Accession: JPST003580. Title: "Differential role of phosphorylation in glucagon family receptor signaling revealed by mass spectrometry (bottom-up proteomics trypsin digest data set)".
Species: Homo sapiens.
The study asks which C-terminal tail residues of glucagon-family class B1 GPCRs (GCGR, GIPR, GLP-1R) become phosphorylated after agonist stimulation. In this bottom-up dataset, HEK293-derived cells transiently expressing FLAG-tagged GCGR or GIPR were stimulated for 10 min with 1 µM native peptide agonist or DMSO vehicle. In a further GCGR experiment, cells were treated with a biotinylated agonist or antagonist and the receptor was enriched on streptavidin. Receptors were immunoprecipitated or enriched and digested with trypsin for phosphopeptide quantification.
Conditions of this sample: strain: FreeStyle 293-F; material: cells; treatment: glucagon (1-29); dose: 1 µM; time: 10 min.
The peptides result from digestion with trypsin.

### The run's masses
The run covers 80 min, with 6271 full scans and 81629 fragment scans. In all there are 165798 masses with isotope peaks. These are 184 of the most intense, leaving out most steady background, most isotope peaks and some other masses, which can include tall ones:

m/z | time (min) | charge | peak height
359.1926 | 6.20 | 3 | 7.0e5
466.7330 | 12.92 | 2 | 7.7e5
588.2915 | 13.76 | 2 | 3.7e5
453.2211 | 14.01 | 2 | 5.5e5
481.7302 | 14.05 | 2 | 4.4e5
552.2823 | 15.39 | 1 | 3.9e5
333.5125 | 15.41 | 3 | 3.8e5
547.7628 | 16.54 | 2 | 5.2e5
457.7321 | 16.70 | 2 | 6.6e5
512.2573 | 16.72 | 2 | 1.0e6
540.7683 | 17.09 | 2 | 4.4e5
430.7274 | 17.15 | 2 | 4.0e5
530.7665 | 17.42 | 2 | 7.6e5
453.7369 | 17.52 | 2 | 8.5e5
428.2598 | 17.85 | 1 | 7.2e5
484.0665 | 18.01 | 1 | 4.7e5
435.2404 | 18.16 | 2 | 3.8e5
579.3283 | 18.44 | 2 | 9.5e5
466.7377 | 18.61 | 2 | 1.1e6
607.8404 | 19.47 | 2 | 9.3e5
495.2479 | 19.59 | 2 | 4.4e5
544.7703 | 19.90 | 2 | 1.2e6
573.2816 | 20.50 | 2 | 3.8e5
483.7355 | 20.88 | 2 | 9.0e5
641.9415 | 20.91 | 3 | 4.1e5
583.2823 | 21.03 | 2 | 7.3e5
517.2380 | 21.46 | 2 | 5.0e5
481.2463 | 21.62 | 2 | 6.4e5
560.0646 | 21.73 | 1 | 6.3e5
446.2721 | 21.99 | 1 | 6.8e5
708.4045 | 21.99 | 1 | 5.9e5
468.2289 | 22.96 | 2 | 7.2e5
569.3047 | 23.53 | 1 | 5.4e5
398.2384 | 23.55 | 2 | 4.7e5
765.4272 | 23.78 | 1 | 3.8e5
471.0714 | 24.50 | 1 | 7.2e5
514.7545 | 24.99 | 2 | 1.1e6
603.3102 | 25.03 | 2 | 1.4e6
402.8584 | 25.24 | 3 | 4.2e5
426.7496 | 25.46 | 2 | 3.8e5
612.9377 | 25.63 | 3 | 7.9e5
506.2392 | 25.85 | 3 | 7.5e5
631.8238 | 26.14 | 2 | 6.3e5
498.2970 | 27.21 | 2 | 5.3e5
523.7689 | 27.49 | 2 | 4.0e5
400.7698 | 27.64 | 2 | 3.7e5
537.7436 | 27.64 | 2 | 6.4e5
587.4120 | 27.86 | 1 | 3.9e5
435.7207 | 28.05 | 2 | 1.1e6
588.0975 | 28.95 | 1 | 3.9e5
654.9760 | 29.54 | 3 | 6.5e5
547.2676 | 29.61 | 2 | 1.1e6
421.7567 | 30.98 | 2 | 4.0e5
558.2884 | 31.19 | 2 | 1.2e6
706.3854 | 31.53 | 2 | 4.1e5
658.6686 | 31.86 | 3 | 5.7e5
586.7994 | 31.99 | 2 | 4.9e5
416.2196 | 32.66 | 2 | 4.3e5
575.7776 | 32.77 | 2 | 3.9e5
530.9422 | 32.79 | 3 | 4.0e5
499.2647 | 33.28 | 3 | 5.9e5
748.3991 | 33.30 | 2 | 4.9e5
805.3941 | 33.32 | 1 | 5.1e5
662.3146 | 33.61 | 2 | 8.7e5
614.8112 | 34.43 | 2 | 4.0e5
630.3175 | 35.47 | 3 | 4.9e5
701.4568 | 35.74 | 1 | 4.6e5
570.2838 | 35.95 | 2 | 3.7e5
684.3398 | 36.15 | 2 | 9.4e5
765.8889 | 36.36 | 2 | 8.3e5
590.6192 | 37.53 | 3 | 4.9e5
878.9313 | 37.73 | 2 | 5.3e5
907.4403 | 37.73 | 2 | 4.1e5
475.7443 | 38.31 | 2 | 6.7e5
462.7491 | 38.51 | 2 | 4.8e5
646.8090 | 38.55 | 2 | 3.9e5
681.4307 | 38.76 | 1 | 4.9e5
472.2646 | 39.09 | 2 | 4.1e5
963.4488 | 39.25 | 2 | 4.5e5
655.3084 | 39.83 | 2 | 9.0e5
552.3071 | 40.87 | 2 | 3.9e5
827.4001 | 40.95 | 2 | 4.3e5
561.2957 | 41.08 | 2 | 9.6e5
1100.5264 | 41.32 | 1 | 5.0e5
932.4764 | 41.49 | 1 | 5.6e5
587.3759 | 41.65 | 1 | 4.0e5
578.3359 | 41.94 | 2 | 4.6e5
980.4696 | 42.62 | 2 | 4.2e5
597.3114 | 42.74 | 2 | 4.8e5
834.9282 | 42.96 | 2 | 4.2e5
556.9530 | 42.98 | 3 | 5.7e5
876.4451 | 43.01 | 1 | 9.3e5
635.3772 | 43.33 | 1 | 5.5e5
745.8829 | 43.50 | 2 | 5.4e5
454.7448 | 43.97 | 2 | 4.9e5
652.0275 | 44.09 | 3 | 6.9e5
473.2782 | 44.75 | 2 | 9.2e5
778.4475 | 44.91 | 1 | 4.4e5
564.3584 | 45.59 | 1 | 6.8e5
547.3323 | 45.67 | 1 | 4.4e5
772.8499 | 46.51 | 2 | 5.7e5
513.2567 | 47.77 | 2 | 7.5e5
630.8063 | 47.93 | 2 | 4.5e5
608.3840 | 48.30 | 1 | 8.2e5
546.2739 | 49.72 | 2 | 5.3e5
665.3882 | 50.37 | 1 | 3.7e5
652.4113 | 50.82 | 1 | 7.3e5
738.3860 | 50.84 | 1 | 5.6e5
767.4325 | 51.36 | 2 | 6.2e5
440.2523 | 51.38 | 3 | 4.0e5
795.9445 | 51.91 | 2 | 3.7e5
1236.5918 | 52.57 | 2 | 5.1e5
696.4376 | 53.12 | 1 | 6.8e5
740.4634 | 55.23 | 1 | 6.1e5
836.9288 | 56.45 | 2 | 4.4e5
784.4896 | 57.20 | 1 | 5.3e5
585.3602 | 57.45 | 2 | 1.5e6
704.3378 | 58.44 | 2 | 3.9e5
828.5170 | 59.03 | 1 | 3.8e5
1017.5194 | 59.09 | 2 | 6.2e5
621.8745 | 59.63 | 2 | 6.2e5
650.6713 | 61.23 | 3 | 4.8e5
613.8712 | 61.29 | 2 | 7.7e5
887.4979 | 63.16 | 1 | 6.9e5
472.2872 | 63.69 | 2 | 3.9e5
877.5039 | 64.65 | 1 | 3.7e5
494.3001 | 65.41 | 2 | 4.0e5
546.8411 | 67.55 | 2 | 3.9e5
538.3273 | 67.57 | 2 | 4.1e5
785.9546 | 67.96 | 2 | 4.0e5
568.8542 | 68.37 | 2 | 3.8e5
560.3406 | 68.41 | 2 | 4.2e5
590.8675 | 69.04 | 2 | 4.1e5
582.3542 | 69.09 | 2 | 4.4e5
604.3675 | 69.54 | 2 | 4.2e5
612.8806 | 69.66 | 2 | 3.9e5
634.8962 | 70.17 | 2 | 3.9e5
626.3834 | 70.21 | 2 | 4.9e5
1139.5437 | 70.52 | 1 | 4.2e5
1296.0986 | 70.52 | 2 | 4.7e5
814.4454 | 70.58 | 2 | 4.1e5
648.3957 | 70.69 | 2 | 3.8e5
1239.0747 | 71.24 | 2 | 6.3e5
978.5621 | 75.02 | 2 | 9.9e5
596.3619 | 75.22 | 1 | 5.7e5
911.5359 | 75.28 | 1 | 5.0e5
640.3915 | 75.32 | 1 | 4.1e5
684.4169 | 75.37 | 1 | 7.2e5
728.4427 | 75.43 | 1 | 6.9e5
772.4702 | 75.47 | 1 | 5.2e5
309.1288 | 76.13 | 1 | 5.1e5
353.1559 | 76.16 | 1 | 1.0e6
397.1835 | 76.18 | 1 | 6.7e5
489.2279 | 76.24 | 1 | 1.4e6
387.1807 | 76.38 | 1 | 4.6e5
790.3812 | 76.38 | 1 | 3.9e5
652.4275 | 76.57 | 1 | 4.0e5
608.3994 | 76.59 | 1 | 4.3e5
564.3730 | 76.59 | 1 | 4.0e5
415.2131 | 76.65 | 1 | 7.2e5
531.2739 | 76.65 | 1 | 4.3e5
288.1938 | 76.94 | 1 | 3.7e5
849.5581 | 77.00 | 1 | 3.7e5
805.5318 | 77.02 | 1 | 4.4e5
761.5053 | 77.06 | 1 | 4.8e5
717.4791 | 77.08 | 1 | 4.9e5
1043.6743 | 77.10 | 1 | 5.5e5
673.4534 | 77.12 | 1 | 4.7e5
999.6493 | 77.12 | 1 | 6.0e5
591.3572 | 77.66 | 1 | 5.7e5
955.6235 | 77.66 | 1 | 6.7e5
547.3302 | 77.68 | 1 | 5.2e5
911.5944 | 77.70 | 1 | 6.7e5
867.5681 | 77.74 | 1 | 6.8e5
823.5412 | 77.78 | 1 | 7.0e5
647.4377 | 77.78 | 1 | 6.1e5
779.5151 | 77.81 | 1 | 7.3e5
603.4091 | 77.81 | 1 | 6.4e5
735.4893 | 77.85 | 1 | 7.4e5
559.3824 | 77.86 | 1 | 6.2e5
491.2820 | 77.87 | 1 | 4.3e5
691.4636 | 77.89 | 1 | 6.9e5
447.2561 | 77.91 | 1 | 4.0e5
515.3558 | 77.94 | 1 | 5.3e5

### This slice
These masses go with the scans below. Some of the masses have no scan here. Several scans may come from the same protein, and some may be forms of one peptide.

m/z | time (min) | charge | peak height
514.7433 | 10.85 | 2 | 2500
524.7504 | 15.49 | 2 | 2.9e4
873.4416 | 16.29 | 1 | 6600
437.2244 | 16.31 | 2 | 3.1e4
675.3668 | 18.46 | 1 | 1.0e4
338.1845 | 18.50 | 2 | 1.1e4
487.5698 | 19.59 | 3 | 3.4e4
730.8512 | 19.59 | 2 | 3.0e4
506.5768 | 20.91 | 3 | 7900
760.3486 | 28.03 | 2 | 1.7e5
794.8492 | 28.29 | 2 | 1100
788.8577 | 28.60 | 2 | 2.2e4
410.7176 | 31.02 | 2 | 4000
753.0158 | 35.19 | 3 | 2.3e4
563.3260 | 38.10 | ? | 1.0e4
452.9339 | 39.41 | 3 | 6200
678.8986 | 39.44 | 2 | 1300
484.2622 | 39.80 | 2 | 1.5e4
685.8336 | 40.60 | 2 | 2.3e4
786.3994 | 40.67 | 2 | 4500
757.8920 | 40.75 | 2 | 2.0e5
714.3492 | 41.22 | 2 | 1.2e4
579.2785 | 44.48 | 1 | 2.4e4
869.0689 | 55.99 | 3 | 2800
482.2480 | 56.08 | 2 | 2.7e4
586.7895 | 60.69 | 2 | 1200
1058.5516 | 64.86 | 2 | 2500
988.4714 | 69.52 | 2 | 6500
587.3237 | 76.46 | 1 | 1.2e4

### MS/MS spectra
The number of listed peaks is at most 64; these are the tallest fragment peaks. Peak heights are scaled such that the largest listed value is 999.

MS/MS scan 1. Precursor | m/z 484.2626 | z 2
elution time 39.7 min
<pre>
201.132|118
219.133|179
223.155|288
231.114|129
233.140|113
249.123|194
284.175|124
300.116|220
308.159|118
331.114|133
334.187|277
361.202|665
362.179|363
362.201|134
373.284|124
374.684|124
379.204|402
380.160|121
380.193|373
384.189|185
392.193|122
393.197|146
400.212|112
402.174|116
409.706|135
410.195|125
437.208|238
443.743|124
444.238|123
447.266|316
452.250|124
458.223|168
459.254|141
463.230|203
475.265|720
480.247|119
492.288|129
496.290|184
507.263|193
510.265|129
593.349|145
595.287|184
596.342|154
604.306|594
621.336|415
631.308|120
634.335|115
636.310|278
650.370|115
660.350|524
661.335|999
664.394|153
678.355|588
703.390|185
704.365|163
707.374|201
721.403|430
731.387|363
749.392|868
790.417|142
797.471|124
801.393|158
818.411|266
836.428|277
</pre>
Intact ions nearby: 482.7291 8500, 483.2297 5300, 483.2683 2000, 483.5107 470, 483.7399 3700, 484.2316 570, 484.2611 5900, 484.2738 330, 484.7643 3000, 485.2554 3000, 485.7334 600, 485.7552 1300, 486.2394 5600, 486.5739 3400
Peak annotations: 219.13 [y2] | 361.20 [b3-H2O] | 362.18 [b3-NH3] | 379.20 [b3] | 380.19 [internal HLE] | 409.71 [b8-H2O++] | 458.22 [y5-H2O] | 475.27 [precursor-H2O++] | 492.29 [b4] | 604.31 [b5-NH3] | 621.34 [b5] | 660.35 [b6-H2O] | 661.34 [b6-NH3] | 678.36 [b6] | 731.39 [b7-H2O] | 749.39 [b7] | 818.41 [b8-H2O] | 836.43 [b8]
Assignment: QLHLEGASL, 99%
From: Myosin-10 (MYH10, P35580)

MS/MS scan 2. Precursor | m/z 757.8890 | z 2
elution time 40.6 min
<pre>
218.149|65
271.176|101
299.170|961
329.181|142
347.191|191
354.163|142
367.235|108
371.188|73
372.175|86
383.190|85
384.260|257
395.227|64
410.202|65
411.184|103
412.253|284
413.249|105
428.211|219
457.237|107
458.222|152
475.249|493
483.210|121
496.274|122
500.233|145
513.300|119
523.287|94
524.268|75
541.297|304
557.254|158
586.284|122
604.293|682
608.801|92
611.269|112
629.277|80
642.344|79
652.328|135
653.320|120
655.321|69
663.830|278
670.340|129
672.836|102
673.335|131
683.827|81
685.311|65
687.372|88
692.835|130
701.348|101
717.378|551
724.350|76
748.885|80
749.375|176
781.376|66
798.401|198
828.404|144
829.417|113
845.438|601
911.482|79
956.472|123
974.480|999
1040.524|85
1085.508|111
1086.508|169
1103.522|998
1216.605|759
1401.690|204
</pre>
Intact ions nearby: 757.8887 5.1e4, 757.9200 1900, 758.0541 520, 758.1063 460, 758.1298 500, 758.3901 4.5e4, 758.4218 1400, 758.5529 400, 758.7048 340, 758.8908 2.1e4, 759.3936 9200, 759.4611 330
Peak annotations: 218.15 [y2] | 271.18 [a3] | 299.17 [b3] | 329.18 [y3-H2O] | 347.19 [y3] | 354.16 [internal LEE-H2O] | 372.18 [internal LEE] | 384.26 [a4] | 395.23 [b4-NH3] | 412.25 [b4] | 428.21 [internal GQLE] | 457.24 [y4-H2O] | 458.22 [y4-NH3] | 475.25 [y4] | 500.23 [internal QLEE] | 513.30 [a5] | 523.29 [b5-H2O] | 524.27 [b5-NH3] | 541.30 [b5] | 586.28 [y5-H2O] | 604.29 [y5] | 608.80 [y10++] | 642.34 [a6] | 652.33 [b6-H2O] | 653.32 [b6-NH3] | 663.83 [y11-H2O++] | 670.34 [b6] | 672.84 [y11++] | 673.34 [y11++ M+1] | 692.84 [y12-NH3++] | 701.35 [y12++] | 717.38 [y6] | 748.89 [precursor-H2O++] | 749.38 [precursor-NH3++] | 781.38 [b7-NH3] | 798.40 [b7] | 828.40 [y7-NH3] | 845.44 [y7] | 911.48 [b8] | 956.47 [y8-H2O] | 974.48 [y8] | 1040.52 [b9] | 1085.51 [y9-H2O] | 1086.51 [y9-NH3] | 1103.52 [y9] | 1216.61 [y10] | 1401.69 [y12]
Assignment: IGQLEEQLEQEAK, 99%
From: Myosin-10 (MYH10, P35580)

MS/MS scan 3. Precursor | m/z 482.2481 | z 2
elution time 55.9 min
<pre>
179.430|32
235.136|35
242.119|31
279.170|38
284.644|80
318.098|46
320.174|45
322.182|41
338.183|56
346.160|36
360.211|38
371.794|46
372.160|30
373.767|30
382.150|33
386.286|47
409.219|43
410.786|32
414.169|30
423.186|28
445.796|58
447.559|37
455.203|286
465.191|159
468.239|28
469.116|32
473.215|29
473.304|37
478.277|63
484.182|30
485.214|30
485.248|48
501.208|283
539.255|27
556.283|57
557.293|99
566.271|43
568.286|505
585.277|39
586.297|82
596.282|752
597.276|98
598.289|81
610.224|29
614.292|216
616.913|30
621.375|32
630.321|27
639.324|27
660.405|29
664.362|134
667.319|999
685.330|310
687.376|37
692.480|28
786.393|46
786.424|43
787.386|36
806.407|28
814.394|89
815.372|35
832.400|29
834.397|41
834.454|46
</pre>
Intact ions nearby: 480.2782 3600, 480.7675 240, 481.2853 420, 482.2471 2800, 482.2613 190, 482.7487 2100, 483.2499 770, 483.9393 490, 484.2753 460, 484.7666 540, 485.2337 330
Peak annotations: 279.17 [y2] | 320.17 [internal SHI-H2O] | 338.18 [internal SHI] | 409.22 [internal SHIA] | 473.22 [a4] | 485.25 [internal FSHI] | 501.21 [b4] | 586.30 [a5] | 596.28 [b5-H2O] | 614.29 [b5] | 667.32 [b6-H2O] | 685.33 [b6] | 687.38 [y6] | 814.39 [b7-H2O] | 832.40 [b7] | 834.45 [y7]
Assignment: EFSHIAFL, 99%
From: Lysosomal protective protein (CTSA, P10619)

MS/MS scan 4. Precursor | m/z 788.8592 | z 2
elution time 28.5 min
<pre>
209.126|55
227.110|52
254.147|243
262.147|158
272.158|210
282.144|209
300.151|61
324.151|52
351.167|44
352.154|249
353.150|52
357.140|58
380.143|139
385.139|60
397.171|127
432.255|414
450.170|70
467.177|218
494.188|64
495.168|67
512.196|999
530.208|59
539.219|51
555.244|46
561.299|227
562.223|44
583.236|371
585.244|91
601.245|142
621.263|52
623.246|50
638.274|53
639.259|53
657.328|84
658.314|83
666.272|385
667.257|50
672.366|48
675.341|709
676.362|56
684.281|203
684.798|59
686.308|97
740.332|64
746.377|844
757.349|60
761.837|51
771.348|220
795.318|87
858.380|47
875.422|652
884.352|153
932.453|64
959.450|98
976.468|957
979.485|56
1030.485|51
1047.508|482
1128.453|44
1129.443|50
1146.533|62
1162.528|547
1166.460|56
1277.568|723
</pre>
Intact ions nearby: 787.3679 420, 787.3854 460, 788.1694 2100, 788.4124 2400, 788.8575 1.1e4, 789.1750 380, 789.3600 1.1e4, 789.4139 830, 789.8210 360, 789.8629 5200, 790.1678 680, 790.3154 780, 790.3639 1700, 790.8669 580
Peak annotations: 262.15 [y2] | 272.16 [a2] | 282.14 [b2-H2O] | 300.15 [b2] | 397.17 [b3-H2O] | 432.26 [y4] | 512.20 [b4-H2O] | 530.21 [b4] | 561.30 [y5] | 583.24 [b5-H2O] | 601.25 [b5] | 657.33 [y6-H2O] | 658.31 [y6-NH3] | 675.34 [y6] | 684.28 [b6-H2O] | 746.38 [y7] | 875.42 [y8] | 884.35 [b8-H2O] | 959.45 [y9-NH3] | 976.47 [y9] | 1030.49 [y10-NH3] | 1047.51 [y10] | 1162.53 [y11] | 1277.57 [y12]
Assignment: E[Carbamidomethyl]LDDATEANEGLSR, 35%; or [Carbamidomethyl]-ELDDATEANEGLSR, 20%
These differ only in where the modification sits.
From: Myosin-10 (MYH10, P35580), if the peptide is right

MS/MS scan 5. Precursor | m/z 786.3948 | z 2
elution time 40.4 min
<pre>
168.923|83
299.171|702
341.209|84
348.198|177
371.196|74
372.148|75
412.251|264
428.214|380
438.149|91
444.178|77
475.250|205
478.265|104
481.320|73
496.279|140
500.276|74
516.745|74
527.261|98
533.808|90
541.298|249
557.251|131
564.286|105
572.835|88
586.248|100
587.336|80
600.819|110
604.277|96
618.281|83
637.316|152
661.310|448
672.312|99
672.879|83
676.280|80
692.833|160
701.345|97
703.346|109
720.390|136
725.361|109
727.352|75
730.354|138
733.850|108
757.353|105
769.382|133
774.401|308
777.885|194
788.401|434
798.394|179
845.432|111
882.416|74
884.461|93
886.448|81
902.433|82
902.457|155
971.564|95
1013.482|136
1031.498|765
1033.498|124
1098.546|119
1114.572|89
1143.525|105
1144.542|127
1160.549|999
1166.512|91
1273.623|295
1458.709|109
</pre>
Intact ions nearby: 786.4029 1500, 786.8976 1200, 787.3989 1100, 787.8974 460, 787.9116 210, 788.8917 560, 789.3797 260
Against scan 2, the neutral mass is about 57.01 Da heavier. Recurring here: scan 2's b3, b4, b5, b7 and y4. Moved by the same mass: scan 2's y5 to 661.31, y6 to 774.40, y7 to 902.46, y8 to 1031.50, y9 to 1160.55.
Peak annotations: 299.17 [b3] | 412.25 [b4] | 428.21 [internal QLE[Carbamidomethyl]] | 475.25 [y4] | 541.30 [b5] | 637.32 [y10++] | 661.31 [y5] | 692.83 [y11-NH3++] | 701.35 [y11++] | 774.40 [y6] | 777.89 [precursor-NH3++] | 798.39 [b7] | 902.46 [y7] | 1013.48 [y8-H2O] | 1031.50 [y8] | 1143.53 [y9-NH3] | 1160.55 [y9] | 1273.62 [y10] | 1458.71 [y12]
Assignment: IGQLEEQLE[Carbamidomethyl]QEAK, 75%
From: Myosin-10 (MYH10, P35580), if the peptide is right

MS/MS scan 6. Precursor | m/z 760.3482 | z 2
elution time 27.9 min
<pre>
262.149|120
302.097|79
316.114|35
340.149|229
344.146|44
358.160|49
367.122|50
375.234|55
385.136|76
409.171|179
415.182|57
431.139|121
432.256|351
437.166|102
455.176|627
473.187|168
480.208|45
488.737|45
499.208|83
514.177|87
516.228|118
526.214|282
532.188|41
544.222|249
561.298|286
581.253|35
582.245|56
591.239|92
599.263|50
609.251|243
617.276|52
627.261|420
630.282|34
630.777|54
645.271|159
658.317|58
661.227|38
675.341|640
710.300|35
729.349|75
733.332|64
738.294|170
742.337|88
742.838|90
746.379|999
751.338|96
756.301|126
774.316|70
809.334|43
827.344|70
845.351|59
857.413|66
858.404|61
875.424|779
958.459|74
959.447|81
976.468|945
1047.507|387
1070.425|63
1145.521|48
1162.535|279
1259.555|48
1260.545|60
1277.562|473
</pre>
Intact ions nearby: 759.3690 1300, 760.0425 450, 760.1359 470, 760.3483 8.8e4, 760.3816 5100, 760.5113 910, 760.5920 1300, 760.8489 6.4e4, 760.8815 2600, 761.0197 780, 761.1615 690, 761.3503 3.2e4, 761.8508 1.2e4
Peak annotations: 262.15 [y2] | 302.10 [internal DDA] | 340.15 [b3-H2O] | 344.15 [internal LDD] | 358.16 [b3] | 375.23 [y3] | 415.18 [internal LDDA] | 432.26 [y4] | 455.18 [b4-H2O] | 473.19 [b4] | 488.74 [y9++] | 516.23 [a5] | 526.21 [b5-H2O] | 544.22 [b5] | 561.30 [y5] | 617.28 [a6] | 627.26 [b6-H2O] | 630.28 [y12-H2O++] | 645.27 [b6] | 658.32 [y6-NH3] | 675.34 [y6] | 729.35 [y7-NH3] | 746.38 [y7] | 751.34 [precursor-H2O++] | 756.30 [b7-H2O] | 774.32 [b7] | 827.34 [b8-H2O] | 845.35 [b8] | 857.41 [y8-H2O] | 875.42 [y8] | 958.46 [y9-H2O] | 959.45 [y9-NH3] | 976.47 [y9] | 1047.51 [y10] | 1070.43 [b10-H2O] | 1162.54 [y11] | 1259.56 [y12-H2O] | 1277.56 [y12]
Assignment: ELDDATEANEGLSR, 99%
From: Myosin-10 (MYH10, P35580)

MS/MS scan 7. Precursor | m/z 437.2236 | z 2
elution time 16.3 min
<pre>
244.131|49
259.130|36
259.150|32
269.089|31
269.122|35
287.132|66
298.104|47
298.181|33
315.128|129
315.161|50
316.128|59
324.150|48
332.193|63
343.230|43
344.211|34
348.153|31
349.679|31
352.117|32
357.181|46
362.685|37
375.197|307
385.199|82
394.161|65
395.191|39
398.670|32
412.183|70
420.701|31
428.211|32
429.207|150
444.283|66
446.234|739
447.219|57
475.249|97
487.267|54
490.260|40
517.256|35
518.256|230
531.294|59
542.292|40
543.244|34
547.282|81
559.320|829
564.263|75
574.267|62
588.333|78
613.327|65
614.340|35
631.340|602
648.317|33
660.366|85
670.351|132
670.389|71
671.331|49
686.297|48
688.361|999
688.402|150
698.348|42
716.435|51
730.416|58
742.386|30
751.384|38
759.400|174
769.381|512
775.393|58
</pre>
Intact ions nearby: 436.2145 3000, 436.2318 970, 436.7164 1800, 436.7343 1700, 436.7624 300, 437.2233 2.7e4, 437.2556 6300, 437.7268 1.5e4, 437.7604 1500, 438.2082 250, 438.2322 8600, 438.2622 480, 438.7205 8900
Peak annotations: 287.13 [a3] | 298.10 [b3-NH3] | 315.13 [b3] | 375.20 [y3] | 428.21 [b4] | 429.21 [y4-NH3] | 446.23 [y4] | 542.29 [y5-NH3] | 559.32 [y5] | 670.35 [y6-H2O] | 671.33 [y6-NH3] | 688.36 [y6] | 759.40 [y7]
Assignment: NAELAAER, 99%
From: Myosin-10 (MYH10, P35580)

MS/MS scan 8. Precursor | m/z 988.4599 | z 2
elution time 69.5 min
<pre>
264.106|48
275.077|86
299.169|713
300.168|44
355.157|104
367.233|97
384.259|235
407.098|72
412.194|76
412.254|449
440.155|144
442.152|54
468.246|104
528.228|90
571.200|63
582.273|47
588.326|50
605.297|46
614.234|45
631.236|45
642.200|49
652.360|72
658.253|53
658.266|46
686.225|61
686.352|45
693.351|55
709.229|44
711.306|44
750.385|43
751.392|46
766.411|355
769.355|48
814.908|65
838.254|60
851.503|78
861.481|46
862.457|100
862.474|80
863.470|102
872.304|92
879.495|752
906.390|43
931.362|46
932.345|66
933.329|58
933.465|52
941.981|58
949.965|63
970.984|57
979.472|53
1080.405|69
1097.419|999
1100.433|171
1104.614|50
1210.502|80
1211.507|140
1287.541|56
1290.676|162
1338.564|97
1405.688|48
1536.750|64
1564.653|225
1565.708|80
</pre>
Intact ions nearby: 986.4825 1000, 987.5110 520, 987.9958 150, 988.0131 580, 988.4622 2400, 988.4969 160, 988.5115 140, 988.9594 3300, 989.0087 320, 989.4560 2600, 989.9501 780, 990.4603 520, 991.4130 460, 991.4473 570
Peak annotations: 299.17 [b3] | 384.26 [a4] | 412.19 [internal PQW] | 412.25 [b4] | 440.16 [y3] | 468.25 [internal IPEQ] | 571.20 [y4] | 658.27 [internal PQWDM] | 686.23 [y5] | 693.35 [internal PEQLPQ] | 766.41 [b7] | 851.50 [a8] | 861.48 [b8-H2O] | 862.47 [b8-NH3] | 872.30 [y6] | 879.50 [b8] | 1080.41 [y8-NH3] | 1097.42 [y8] | 1104.61 [b10] | 1210.50 [y9] | 1290.68 [b11] | 1338.56 [y10] | 1405.69 [b12] | 1536.75 [b13] | 1564.65 [y12]
Assignment: ALNIPEQLPQWDMC[Carbamidomethyl]NF, 99%
From: Lysosomal protective protein (CTSA, P10619)

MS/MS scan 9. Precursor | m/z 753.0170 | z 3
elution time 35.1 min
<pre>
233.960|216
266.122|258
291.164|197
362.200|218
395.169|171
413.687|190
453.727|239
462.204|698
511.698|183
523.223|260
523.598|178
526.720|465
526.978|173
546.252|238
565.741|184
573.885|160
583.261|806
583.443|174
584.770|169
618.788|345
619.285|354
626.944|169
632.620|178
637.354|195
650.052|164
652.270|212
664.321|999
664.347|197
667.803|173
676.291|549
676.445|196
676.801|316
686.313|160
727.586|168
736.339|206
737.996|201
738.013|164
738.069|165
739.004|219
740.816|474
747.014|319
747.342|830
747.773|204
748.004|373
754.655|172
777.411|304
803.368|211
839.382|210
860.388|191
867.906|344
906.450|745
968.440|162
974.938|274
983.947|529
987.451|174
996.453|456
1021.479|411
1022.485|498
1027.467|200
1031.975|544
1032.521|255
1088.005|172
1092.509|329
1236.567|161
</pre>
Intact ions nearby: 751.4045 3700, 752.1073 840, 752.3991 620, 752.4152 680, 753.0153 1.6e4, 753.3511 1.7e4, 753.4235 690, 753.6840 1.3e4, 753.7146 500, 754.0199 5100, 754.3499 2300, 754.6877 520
Peak annotations: 266.12 [b2] | 291.16 [y3] | 362.20 [y4] | 395.17 [b3] | 453.73 [y9++] | 462.20 [b7++] | 523.22 [b4] | 526.72 [b8++] | 546.25 [y6-NH3] | 583.26 [b9++] | 618.79 [b10++] | 619.29 [b10++ M+1] | 652.27 [b5] | 664.32 [y7] | 676.29 [b11++] | 740.82 [b12++] | 747.01 [precursor-H2O+++] | 747.34 [precursor-NH3+++] | 777.41 [y8] | 839.38 [b14-NH3++] | 867.91 [y16++] | 906.45 [y9] | 974.94 [b17-H2O++] | 983.95 [b17++] | 987.45 [y18-H2O++] | 996.45 [y18++] | 1021.48 [y10] | 1022.49 [y10 M+1] | 1027.47 [b18++] | 1031.98 [y19++] | 1092.51 [y11] | 1236.57 [b10]
Assignment: [Carbamidomethyl]-HAEQERDELADEITNSASGK, 60%; or H[Carbamidomethyl]AEQERDELADEITNSASGK, 30%
These differ only in where the modification sits.
From: Myosin-10 (MYH10, P35580)

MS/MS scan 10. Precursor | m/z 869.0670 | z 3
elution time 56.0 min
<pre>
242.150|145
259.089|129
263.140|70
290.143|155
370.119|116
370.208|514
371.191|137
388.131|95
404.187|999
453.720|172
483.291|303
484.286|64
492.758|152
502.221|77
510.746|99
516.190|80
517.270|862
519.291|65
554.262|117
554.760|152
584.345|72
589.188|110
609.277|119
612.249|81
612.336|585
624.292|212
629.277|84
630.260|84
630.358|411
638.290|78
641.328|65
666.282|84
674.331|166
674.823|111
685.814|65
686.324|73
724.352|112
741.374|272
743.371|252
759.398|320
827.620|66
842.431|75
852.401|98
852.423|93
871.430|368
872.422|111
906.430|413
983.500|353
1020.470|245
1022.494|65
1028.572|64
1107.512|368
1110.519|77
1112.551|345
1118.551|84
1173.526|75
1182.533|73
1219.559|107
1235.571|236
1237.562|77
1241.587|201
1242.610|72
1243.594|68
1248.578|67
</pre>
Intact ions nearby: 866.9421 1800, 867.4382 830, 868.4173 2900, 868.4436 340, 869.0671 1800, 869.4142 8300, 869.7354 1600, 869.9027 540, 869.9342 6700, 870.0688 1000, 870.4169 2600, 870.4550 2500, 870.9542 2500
Peak annotations: 242.15 [b2] | 259.09 [internal EE] | 290.14 [y2] | 370.21 [b3] | 371.19 [y6-H2O++] | 388.13 [internal EEE] | 404.19 [y3] | 453.72 [y7++] | 483.29 [b4] | 502.22 [y8-NH3++] | 510.75 [y8++] | 516.19 [internal EEEQ] | 517.27 [y4] | 554.26 [y9++] | 554.76 [y9++ M+1] | 609.28 [y10-H2O++] | 612.34 [b5] | 630.36 [y5] | 724.35 [b6-NH3] | 741.37 [b6] | 759.40 [y6] | 842.43 [y7-CH4SO] | 852.40 [b7-H2O] | 906.43 [y7] | 983.50 [b8] | 1020.47 [y8] | 1107.51 [y9] | 1112.55 [b9] | 1173.53 [y19-H2O++] | 1182.53 [y19++] | 1235.57 [y10] | 1241.59 [b10]
Assignment: [Carbamidomethyl]-IAQLEEELEEEQSNM[Oxidation]ELLNDR, 70%
From: Myosin-10 (MYH10, P35580), if the peptide is right

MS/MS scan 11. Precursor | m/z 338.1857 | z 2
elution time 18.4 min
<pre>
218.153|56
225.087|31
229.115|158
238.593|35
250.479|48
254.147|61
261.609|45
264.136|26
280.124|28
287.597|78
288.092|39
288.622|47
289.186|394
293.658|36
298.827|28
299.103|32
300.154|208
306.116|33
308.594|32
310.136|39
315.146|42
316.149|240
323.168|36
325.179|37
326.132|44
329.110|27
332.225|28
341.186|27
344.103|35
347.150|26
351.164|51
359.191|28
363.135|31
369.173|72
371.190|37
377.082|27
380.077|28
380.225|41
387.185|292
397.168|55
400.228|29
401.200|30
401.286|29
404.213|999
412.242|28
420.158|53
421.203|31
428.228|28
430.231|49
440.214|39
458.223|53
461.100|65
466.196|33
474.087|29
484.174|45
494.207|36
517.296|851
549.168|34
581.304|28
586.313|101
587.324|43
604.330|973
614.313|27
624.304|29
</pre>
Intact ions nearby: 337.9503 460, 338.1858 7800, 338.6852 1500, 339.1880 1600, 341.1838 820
Peak annotations: 254.15 [b3-H2O] | 289.19 [y3] | 300.15 [internal IDA] | 316.15 [internal SID] | 359.19 [a4] | 369.17 [b4-H2O] | 371.19 [internal IDAA] | 387.19 [b4] | 404.21 [y4] | 430.23 [a5] | 440.21 [b5-H2O] | 458.22 [b5] | 517.30 [y5] | 586.31 [y6-H2O] | 604.33 [y6]
Assignment: ASIDAAK, 98%
From: Streptavidin (P22629, Streptomyces avidinii), a common contaminant

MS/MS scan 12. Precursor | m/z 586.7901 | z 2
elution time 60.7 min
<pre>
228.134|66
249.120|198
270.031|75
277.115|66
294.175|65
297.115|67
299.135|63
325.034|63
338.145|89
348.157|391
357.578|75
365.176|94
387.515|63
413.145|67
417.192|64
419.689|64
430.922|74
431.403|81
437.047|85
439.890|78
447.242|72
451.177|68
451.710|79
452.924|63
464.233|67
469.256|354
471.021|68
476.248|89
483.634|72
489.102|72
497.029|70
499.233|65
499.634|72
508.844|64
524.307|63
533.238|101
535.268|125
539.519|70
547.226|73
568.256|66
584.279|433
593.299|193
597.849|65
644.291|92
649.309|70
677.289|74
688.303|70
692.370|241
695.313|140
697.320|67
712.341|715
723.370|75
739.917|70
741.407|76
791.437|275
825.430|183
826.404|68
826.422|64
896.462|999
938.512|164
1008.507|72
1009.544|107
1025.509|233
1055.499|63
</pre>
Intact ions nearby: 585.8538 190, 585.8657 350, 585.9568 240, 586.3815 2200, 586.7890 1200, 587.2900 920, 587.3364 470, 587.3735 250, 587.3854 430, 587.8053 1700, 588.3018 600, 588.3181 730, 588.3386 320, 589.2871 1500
Peak annotations: 249.12 [a2] | 277.12 [b2] | 348.16 [b3] | 469.26 [y3] | 584.28 [y4] | 695.31 [y5-NH3] | 712.34 [y5] | 825.43 [y6] | 896.46 [y7] | 1025.51 [y8]
Assignment: FEALQDFFR, 99%
From: Lysosomal protective protein (CTSA, P10619)

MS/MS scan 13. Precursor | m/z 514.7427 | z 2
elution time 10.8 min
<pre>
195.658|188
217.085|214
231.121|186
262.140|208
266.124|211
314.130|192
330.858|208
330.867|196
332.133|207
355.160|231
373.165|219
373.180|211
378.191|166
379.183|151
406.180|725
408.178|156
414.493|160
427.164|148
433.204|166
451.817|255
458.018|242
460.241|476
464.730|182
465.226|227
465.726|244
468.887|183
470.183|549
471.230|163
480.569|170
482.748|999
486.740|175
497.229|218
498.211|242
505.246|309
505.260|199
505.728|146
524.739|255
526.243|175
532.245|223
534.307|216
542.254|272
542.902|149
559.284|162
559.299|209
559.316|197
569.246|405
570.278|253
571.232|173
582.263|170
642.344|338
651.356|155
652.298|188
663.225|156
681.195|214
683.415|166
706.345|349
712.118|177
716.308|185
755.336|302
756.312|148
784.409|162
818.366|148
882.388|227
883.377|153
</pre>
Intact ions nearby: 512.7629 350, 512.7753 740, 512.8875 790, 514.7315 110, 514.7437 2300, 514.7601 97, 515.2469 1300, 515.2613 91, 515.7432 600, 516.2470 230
Peak annotations: 262.14 [y2] | 460.24 [y4] | 470.18 [b5] | 482.75 [precursor-CH4SO++] | 559.32 [y5] | 569.25 [b6] | 642.34 [y6-CH4SO] | 706.35 [y6]
Assignment: GAGHM[Oxidation]VPTDK, 99%
From: Lysosomal protective protein (CTSA, P10619)

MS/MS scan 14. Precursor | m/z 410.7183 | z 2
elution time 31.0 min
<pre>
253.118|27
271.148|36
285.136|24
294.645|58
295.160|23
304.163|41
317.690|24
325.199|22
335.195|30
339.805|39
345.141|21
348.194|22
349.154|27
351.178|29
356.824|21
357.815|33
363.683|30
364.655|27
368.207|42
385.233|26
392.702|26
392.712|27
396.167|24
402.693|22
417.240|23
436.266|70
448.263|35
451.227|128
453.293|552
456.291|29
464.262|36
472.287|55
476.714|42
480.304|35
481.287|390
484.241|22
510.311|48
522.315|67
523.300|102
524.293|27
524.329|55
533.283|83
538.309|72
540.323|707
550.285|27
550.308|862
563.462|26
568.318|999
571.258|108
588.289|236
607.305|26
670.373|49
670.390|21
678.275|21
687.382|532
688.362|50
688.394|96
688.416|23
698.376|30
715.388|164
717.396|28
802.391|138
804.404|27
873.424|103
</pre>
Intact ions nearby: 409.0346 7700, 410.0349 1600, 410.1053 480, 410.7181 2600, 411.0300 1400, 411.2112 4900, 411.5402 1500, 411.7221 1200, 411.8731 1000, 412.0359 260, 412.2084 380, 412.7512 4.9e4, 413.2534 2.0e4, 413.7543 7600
Peak annotations: 253.12 [y2] | 271.15 [b3] | 351.18 [b4-NH3] | 368.21 [b4] | 453.29 [a5] | 464.26 [b5-NH3] | 481.29 [b5] | 540.32 [a6] | 550.29 [y5] | 550.31 [b6-H2O] | 568.32 [b6] | 607.31 [y6] | 715.39 [b7]
Assignment: RGGPISFS, 99%
From: Myosin-10 (MYH10, P35580)

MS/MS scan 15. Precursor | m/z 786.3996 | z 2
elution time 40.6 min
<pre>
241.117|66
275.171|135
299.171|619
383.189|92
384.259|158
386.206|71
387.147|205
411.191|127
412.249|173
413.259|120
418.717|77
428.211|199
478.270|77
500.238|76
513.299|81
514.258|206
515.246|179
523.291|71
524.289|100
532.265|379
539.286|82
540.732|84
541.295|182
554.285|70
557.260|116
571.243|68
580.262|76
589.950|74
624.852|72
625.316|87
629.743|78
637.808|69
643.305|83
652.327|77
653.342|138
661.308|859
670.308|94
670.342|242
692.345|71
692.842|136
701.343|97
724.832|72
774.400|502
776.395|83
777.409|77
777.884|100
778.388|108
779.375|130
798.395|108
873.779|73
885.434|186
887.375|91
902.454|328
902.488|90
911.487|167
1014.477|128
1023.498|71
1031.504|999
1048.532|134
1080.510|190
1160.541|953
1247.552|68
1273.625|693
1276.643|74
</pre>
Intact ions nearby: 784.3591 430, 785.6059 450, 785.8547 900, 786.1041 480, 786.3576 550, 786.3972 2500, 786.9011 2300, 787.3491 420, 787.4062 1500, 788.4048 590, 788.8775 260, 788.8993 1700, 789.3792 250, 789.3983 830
Peak annotations: 299.17 [b3] | 384.26 [a4] | 386.21 [y3-H2O] | 387.15 [internal EEQ] | 412.25 [b4] | 428.21 [internal GQLE] | 513.30 [a5] | 514.26 [y4-H2O] | 515.25 [y4-NH3] | 523.29 [b5-H2O] | 532.27 [y4] | 541.30 [b5] | 643.31 [y5-H2O] | 652.33 [b6-H2O] | 661.31 [y5] | 670.34 [b6] | 692.35 [y11-H2O++] | 692.84 [y11-NH3++] | 701.34 [y11++] | 774.40 [y6] | 777.88 [precursor-NH3++] | 778.39 [precursor-NH3++ M+1] | 798.40 [b7] | 885.43 [y7-NH3] | 902.45 [y7] | 911.49 [b8] | 1014.48 [y8-NH3] | 1023.50 [b9-NH3] | 1031.50 [y8] | 1160.54 [y9] | 1273.63 [y10]
Assignment: IGQLEEQLEQE[Carbamidomethyl]AK, 45%; or IGQLEEQLEQEAK[Carbamidomethyl], 15%
These differ only in where the modification sits.
From: Myosin-10 (MYH10, P35580), if the peptide is right

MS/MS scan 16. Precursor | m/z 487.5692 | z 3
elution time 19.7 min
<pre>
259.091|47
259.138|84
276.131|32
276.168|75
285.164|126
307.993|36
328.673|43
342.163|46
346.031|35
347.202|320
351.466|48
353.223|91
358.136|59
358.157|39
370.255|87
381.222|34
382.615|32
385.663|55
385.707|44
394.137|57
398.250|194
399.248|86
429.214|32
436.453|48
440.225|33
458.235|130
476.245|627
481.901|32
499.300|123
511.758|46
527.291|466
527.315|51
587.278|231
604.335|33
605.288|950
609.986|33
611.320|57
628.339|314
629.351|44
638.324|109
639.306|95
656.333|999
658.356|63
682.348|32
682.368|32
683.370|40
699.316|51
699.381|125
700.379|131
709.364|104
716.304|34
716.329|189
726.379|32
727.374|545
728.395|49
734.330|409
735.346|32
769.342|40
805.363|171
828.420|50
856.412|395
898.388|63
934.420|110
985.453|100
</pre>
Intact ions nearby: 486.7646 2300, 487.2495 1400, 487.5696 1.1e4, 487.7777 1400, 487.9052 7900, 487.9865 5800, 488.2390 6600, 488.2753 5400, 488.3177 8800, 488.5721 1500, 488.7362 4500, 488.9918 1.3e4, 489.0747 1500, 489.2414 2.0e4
Peak annotations: 259.09 [internal EE] | 259.14 [y2-NH3] | 276.17 [y2] | 285.16 [b2] | 328.67 [b5++] | 347.20 [y3] | 370.26 [a3] | 381.22 [b3-NH3] | 398.25 [b3] | 458.24 [y4-H2O] | 476.25 [y4] | 499.30 [a4] | 527.29 [b4] | 587.28 [y5-H2O] | 605.29 [y5] | 628.34 [a5] | 638.32 [b5-H2O] | 639.31 [b5-NH3] | 656.33 [b5] | 699.38 [a6] | 709.36 [b6-H2O] | 727.37 [b6] | 734.33 [y6] | 805.36 [y7] | 828.42 [a7] | 856.41 [b7] | 985.45 [b8]
Assignment: RQLEEAEEEATR, 99%
From: Myosin-10 (MYH10, P35580)

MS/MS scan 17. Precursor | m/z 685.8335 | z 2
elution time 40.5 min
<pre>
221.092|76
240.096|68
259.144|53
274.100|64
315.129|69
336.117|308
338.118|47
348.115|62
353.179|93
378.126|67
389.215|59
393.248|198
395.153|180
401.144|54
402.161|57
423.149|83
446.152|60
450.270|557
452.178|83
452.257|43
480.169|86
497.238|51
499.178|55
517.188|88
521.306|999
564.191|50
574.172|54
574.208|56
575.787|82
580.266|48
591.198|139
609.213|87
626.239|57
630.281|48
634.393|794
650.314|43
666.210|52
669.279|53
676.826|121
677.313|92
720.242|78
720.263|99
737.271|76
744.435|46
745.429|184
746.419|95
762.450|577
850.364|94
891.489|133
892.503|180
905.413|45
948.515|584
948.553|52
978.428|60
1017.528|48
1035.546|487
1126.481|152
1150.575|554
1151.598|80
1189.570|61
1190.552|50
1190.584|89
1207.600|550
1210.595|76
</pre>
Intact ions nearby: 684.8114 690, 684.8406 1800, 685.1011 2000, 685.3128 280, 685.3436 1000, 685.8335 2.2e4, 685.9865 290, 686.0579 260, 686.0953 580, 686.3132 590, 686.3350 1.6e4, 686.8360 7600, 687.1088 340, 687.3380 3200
Peak annotations: 221.09 [b2] | 274.10 [internal SGE] | 315.13 [internal GEQ] | 336.12 [b3] | 389.22 [internal IAGF] | 393.25 [y3] | 395.15 [a4] | 402.16 [internal SGEQ] | 423.15 [b4] | 450.27 [y4] | 452.18 [a5] | 480.17 [b5] | 521.31 [y5] | 575.79 [y11++] | 591.20 [b6-H2O] | 609.21 [b6] | 634.39 [y6] | 676.83 [precursor-H2O++] | 677.31 [precursor-NH3++] | 720.24 [b7-NH3] | 737.27 [b7] | 745.43 [y7-NH3] | 762.45 [y7] | 850.36 [b8] | 891.49 [y8] | 948.52 [y9] | 1017.53 [y10-H2O] | 1035.55 [y10] | 1150.58 [y11] | 1189.57 [y12-H2O] | 1207.60 [y12]
Assignment: YGDSGEQIAGFVK, 99%
From: Lysosomal protective protein (CTSA, P10619)

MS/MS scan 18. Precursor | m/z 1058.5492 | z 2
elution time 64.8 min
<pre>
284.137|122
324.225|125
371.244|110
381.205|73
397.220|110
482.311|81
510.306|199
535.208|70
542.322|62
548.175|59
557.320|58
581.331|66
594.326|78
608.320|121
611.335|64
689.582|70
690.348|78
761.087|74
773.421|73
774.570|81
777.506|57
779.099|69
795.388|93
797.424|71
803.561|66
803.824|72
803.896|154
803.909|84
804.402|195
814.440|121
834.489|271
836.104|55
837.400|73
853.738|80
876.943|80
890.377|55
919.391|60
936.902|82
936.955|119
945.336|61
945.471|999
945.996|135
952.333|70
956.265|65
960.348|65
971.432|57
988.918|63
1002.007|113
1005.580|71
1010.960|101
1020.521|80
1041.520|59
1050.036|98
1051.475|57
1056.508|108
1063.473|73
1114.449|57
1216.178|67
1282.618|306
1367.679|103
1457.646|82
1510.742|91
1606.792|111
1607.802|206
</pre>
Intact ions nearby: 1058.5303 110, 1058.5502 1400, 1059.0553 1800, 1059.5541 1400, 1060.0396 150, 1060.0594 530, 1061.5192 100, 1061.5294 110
Peak annotations: 284.14 [internal PW] | 324.23 [b3] | 371.24 [y3] | 397.22 [internal LPW] | 482.31 [a4] | 510.31 [b4] | 557.32 [y4] | 608.32 [internal PWPNL] | 795.39 [y13-NH3++] | 803.90 [y13++] | 804.40 [y13++ M+1] | 834.49 [b7] | 936.96 [y15-NH3++] | 945.47 [y15++] | 1002.01 [y16++] | 1050.04 [precursor-NH3++] | 1056.51 [y8] | 1282.62 [y10] | 1606.79 [y13] | 1607.80 [y13 M+1]
Assignment: LLPWPNLPENEQQWPVR, 99%
From: Exportin-6 (XPO6, Q96QU8)

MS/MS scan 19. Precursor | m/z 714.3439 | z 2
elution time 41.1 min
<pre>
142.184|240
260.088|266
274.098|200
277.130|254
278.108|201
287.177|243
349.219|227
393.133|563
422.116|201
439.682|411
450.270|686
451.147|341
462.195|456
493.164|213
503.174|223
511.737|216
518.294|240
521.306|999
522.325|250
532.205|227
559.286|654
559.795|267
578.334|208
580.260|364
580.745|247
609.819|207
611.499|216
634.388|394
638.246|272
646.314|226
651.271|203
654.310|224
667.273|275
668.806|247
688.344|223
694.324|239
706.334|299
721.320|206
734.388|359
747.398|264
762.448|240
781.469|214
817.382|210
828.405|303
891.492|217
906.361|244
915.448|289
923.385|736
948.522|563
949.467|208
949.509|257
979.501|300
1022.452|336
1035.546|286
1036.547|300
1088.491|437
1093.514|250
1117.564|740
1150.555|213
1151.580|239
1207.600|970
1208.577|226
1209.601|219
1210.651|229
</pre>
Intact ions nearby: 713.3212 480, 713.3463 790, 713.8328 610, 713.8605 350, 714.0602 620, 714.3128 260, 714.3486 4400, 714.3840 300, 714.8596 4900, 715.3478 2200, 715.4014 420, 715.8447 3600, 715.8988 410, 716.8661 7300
Relative to scan 17, the neutral mass is about 57.02 Da heavier. The peaks in common include that scan's y5, y6, y7, y8, y9, y10, y11 and y12. Moved by the same mass: that scan's b2 to 278.11, b3 to 393.13.
Peak annotations: 260.09 [internal GDS] | 278.11 [b2] | 393.13 [b3] | 450.27 [y4] | 521.31 [y5] | 634.39 [y6] | 762.45 [y7] | 891.49 [y8] | 948.52 [y9] | 1035.55 [y10] | 1036.55 [y10 M+1] | 1150.56 [y11] | 1207.60 [y12]
Assignment: [Carbamidomethyl]-YGDSGEQIAGFVK, 85%
From: Lysosomal protective protein (CTSA, P10619)

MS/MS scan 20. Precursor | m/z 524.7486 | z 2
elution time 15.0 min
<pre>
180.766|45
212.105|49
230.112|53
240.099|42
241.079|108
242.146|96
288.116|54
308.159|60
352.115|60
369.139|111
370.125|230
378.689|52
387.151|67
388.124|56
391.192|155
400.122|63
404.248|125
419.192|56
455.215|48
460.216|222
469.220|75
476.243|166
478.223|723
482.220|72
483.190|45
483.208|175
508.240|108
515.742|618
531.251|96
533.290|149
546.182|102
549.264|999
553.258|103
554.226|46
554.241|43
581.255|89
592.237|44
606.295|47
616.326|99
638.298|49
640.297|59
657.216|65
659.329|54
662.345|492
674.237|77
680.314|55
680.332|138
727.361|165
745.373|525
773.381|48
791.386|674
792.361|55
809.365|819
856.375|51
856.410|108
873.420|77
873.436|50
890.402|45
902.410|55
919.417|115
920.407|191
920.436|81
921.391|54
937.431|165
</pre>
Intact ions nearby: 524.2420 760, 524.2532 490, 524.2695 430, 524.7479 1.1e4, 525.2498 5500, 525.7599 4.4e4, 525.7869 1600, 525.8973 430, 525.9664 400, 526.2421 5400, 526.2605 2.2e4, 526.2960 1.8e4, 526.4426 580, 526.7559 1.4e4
Peak annotations: 230.11 [a2] | 240.10 [b2-H2O] | 241.08 [b2-NH3] | 369.14 [b3-H2O] | 370.13 [b3-NH3] | 387.15 [b3] | 391.19 [y3] | 460.22 [y4-H2O] | 478.22 [y4] | 482.22 [b4-H2O] | 483.21 [b4-NH3] | 515.74 [precursor-H2O++] | 531.25 [y5-H2O] | 549.26 [y5] | 553.26 [b5-H2O] | 554.24 [b5-NH3] | 640.30 [b6-H2O] | 662.35 [y6] | 773.38 [y7-H2O] | 791.39 [y7] | 856.38 [b8-H2O] | 902.41 [y8-H2O] | 920.44 [y8]
Assignment: QEELASSER, 99%
From: Myosin-10 (MYH10, P35580)

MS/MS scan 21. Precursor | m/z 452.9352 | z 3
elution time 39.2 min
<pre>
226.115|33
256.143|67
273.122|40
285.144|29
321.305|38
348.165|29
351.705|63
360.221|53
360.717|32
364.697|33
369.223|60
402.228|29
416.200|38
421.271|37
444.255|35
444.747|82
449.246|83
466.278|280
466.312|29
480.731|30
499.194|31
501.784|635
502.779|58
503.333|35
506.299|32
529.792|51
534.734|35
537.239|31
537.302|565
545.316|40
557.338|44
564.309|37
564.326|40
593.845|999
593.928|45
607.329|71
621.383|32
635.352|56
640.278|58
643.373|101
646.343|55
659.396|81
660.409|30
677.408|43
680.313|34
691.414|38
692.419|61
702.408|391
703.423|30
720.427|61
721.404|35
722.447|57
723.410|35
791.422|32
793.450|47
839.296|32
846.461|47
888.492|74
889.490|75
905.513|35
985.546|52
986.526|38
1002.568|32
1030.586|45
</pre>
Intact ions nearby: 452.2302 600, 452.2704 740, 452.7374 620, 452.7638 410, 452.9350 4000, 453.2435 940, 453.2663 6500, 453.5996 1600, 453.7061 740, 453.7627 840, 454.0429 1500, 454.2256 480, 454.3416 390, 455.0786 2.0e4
Peak annotations: 351.71 [y6-NH3++] | 360.22 [y6++] | 369.22 [y3] | 444.75 [y7-NH3++] | 449.25 [y4-NH3] | 466.28 [y4] | 501.78 [y8++] | 537.30 [y9++] | 545.32 [internal PRPPP] | 593.85 [y10++] | 643.37 [y11++] | 702.41 [y6-NH3] | 888.49 [y7-NH3] | 889.49 [y7-NH3 M+1] | 905.51 [y7] | 985.55 [y8-NH3] | 1002.57 [y8]
Assignment: AVLAPWPRPPPR, 99%
From: RNA-binding protein with serine-rich domain 1 (RNPS1, Q15287)

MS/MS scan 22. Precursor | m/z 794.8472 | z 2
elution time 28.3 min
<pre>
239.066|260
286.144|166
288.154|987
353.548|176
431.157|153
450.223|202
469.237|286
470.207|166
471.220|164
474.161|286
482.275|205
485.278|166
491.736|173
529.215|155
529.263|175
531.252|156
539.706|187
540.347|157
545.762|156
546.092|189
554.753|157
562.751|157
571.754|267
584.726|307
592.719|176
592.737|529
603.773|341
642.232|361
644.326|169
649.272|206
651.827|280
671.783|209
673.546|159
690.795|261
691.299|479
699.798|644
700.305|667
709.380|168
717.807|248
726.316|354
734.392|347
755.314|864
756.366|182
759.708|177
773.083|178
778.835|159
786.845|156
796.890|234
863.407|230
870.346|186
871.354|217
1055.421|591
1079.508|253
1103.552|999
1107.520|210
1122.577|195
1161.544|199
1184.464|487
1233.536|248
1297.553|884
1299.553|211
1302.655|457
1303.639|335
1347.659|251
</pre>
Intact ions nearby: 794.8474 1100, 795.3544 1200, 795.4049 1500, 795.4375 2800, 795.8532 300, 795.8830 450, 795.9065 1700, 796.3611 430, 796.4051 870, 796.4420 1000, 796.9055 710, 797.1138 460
Peak annotations: 592.74 [b11++] | 642.23 [b6] | 644.33 [y6-H2O] | 649.27 [b12++] | 690.80 [b13-H2O++] | 691.30 [b13-NH3++] | 699.80 [b13++] | 700.31 [b13++ M+1] | 726.32 [b14-H2O++] | 755.31 [b7] | 870.35 [b8] | 1055.42 [b10] | 1184.46 [b11] | 1297.55 [b12]
Assignment: HM[Oxidation]DGGQIDGQEITAT, 98%
From: RNA-binding protein with serine-rich domain 1 (RNPS1, Q15287)

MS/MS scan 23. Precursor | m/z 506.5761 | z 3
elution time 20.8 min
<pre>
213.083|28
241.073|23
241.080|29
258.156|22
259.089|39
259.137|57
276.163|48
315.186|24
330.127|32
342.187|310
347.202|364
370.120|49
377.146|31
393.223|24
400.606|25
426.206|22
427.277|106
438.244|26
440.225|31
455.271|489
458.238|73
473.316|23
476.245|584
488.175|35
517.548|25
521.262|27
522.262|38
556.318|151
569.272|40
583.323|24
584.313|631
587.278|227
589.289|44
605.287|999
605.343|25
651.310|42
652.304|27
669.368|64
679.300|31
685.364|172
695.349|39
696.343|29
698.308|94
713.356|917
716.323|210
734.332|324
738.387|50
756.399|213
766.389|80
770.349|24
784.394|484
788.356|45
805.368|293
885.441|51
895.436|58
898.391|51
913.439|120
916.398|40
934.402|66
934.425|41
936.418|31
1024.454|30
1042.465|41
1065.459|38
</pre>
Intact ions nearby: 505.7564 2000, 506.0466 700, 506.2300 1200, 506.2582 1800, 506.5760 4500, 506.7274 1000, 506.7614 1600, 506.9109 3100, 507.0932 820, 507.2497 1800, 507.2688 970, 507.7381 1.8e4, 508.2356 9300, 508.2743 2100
Relative to scan 16, this peptide measures about 57.02 Da heavier. Shared peaks include that scan's y2, y3, y4, y5, y6 and y7. Shifted by that mass: scan 16's b2 to 342.19, b3 to 455.27, b4 to 584.31, b5 to 713.36, b6 to 784.39.
Peak annotations: 241.08 [internal EE-H2O] | 258.16 [y2-H2O] | 259.09 [internal EE] | 259.14 [y2-NH3] | 276.16 [y2] | 330.13 [internal EEA] | 342.19 [b2] | 347.20 [y3] | 427.28 [a3] | 438.24 [b3-NH3] | 455.27 [b3] | 458.24 [y4-H2O] | 476.25 [y4] | 556.32 [a4] | 584.31 [b4] | 587.28 [y5-H2O] | 605.29 [y5] | 685.36 [a5] | 695.35 [b5-H2O] | 713.36 [b5] | 716.32 [y6-H2O] | 734.33 [y6] | 756.40 [a6] | 766.39 [b6-H2O] | 784.39 [b6] | 805.37 [y7] | 885.44 [a7] | 895.44 [b7-H2O] | 913.44 [b7] | 916.40 [y8-H2O] | 934.40 [y8] | 1024.45 [b8-H2O] | 1042.47 [b8]
Assignment: [Carbamidomethyl]-RQLEEAEEEATR, 70%
From: Myosin-10 (MYH10, P35580), if the peptide is right

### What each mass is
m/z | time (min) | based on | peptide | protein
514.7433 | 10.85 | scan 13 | GAGHM[Oxidation]VPTDK | CTSA
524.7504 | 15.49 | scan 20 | QEELASSER | MYH10
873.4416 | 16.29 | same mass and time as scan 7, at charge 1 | NAELAAER | MYH10
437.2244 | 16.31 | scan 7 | NAELAAER | MYH10
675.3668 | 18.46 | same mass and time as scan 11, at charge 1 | ASIDAAK | Streptavidin (P22629) of Streptomyces avidinii, a contaminant
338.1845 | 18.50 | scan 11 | ASIDAAK | Streptavidin (P22629) of Streptomyces avidinii, a contaminant
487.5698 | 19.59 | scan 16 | RQLEEAEEEATR | MYH10
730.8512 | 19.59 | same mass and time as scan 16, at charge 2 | RQLEEAEEEATR | MYH10
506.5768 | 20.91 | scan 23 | [Carbamidomethyl]-RQLEEAEEEATR (uncertain) | MYH10, if the peptide is right
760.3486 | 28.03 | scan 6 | ELDDATEANEGLSR | MYH10
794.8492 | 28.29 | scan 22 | HM[Oxidation]DGGQIDGQEITAT | RNPS1
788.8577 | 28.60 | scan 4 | E[Carbamidomethyl]LDDATEANEGLSR (only a guess) | MYH10, if the peptide is right
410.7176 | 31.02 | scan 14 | RGGPISFS | MYH10
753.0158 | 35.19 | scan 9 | [Carbamidomethyl]-HAEQERDELADEITNSASGK (site uncertain) | MYH10
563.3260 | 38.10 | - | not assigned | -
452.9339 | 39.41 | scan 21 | AVLAPWPRPPPR | RNPS1
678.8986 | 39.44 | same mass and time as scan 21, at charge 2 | AVLAPWPRPPPR | RNPS1
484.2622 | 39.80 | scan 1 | QLHLEGASL | MYH10
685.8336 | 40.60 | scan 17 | YGDSGEQIAGFVK | CTSA
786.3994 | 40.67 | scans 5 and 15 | IGQLEEQLE[Carbamidomethyl]QEAK (uncertain) | MYH10, if the peptide is right
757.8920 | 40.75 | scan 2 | IGQLEEQLEQEAK | MYH10
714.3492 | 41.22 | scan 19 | [Carbamidomethyl]-YGDSGEQIAGFVK | CTSA
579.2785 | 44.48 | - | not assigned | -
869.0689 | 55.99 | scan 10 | [Carbamidomethyl]-IAQLEEELEEEQSNM[Oxidation]ELLNDR (uncertain) | MYH10, if the peptide is right
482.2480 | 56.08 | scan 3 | EFSHIAFL | CTSA
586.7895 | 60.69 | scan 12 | FEALQDFFR | CTSA
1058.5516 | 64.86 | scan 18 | LLPWPNLPENEQQWPVR | XPO6
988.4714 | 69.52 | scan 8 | ALNIPEQLPQWDMC[Carbamidomethyl]NF | CTSA
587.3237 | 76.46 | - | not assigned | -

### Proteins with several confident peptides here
- Scans 1, 2, 6, 7, 9, 14, 16 and 20: 8 peptides of Myosin-10 (MYH10, P35580). These scans cover residues 1693-1701, 1705-1724, 1770-1777, 1823-1835, 1884-1895, 1906-1919, 1930-1937 and 1945-1953 of its 1976 residues. Scans 4, 5, 10, 15 and 23 may belong here too.
- Scans 3, 8, 12, 13, 17 and 19: 5 peptides of Lysosomal protective protein (CTSA, P10619). These scans cover residues 154-162, 349-364, 430-450 and 454-463 of its 480 residues.
- Scans 21 and 22: 2 peptides of RNA-binding protein with serine-rich domain 1 (RNPS1, Q15287). These scans cover residues 222-248 of its 305 residues.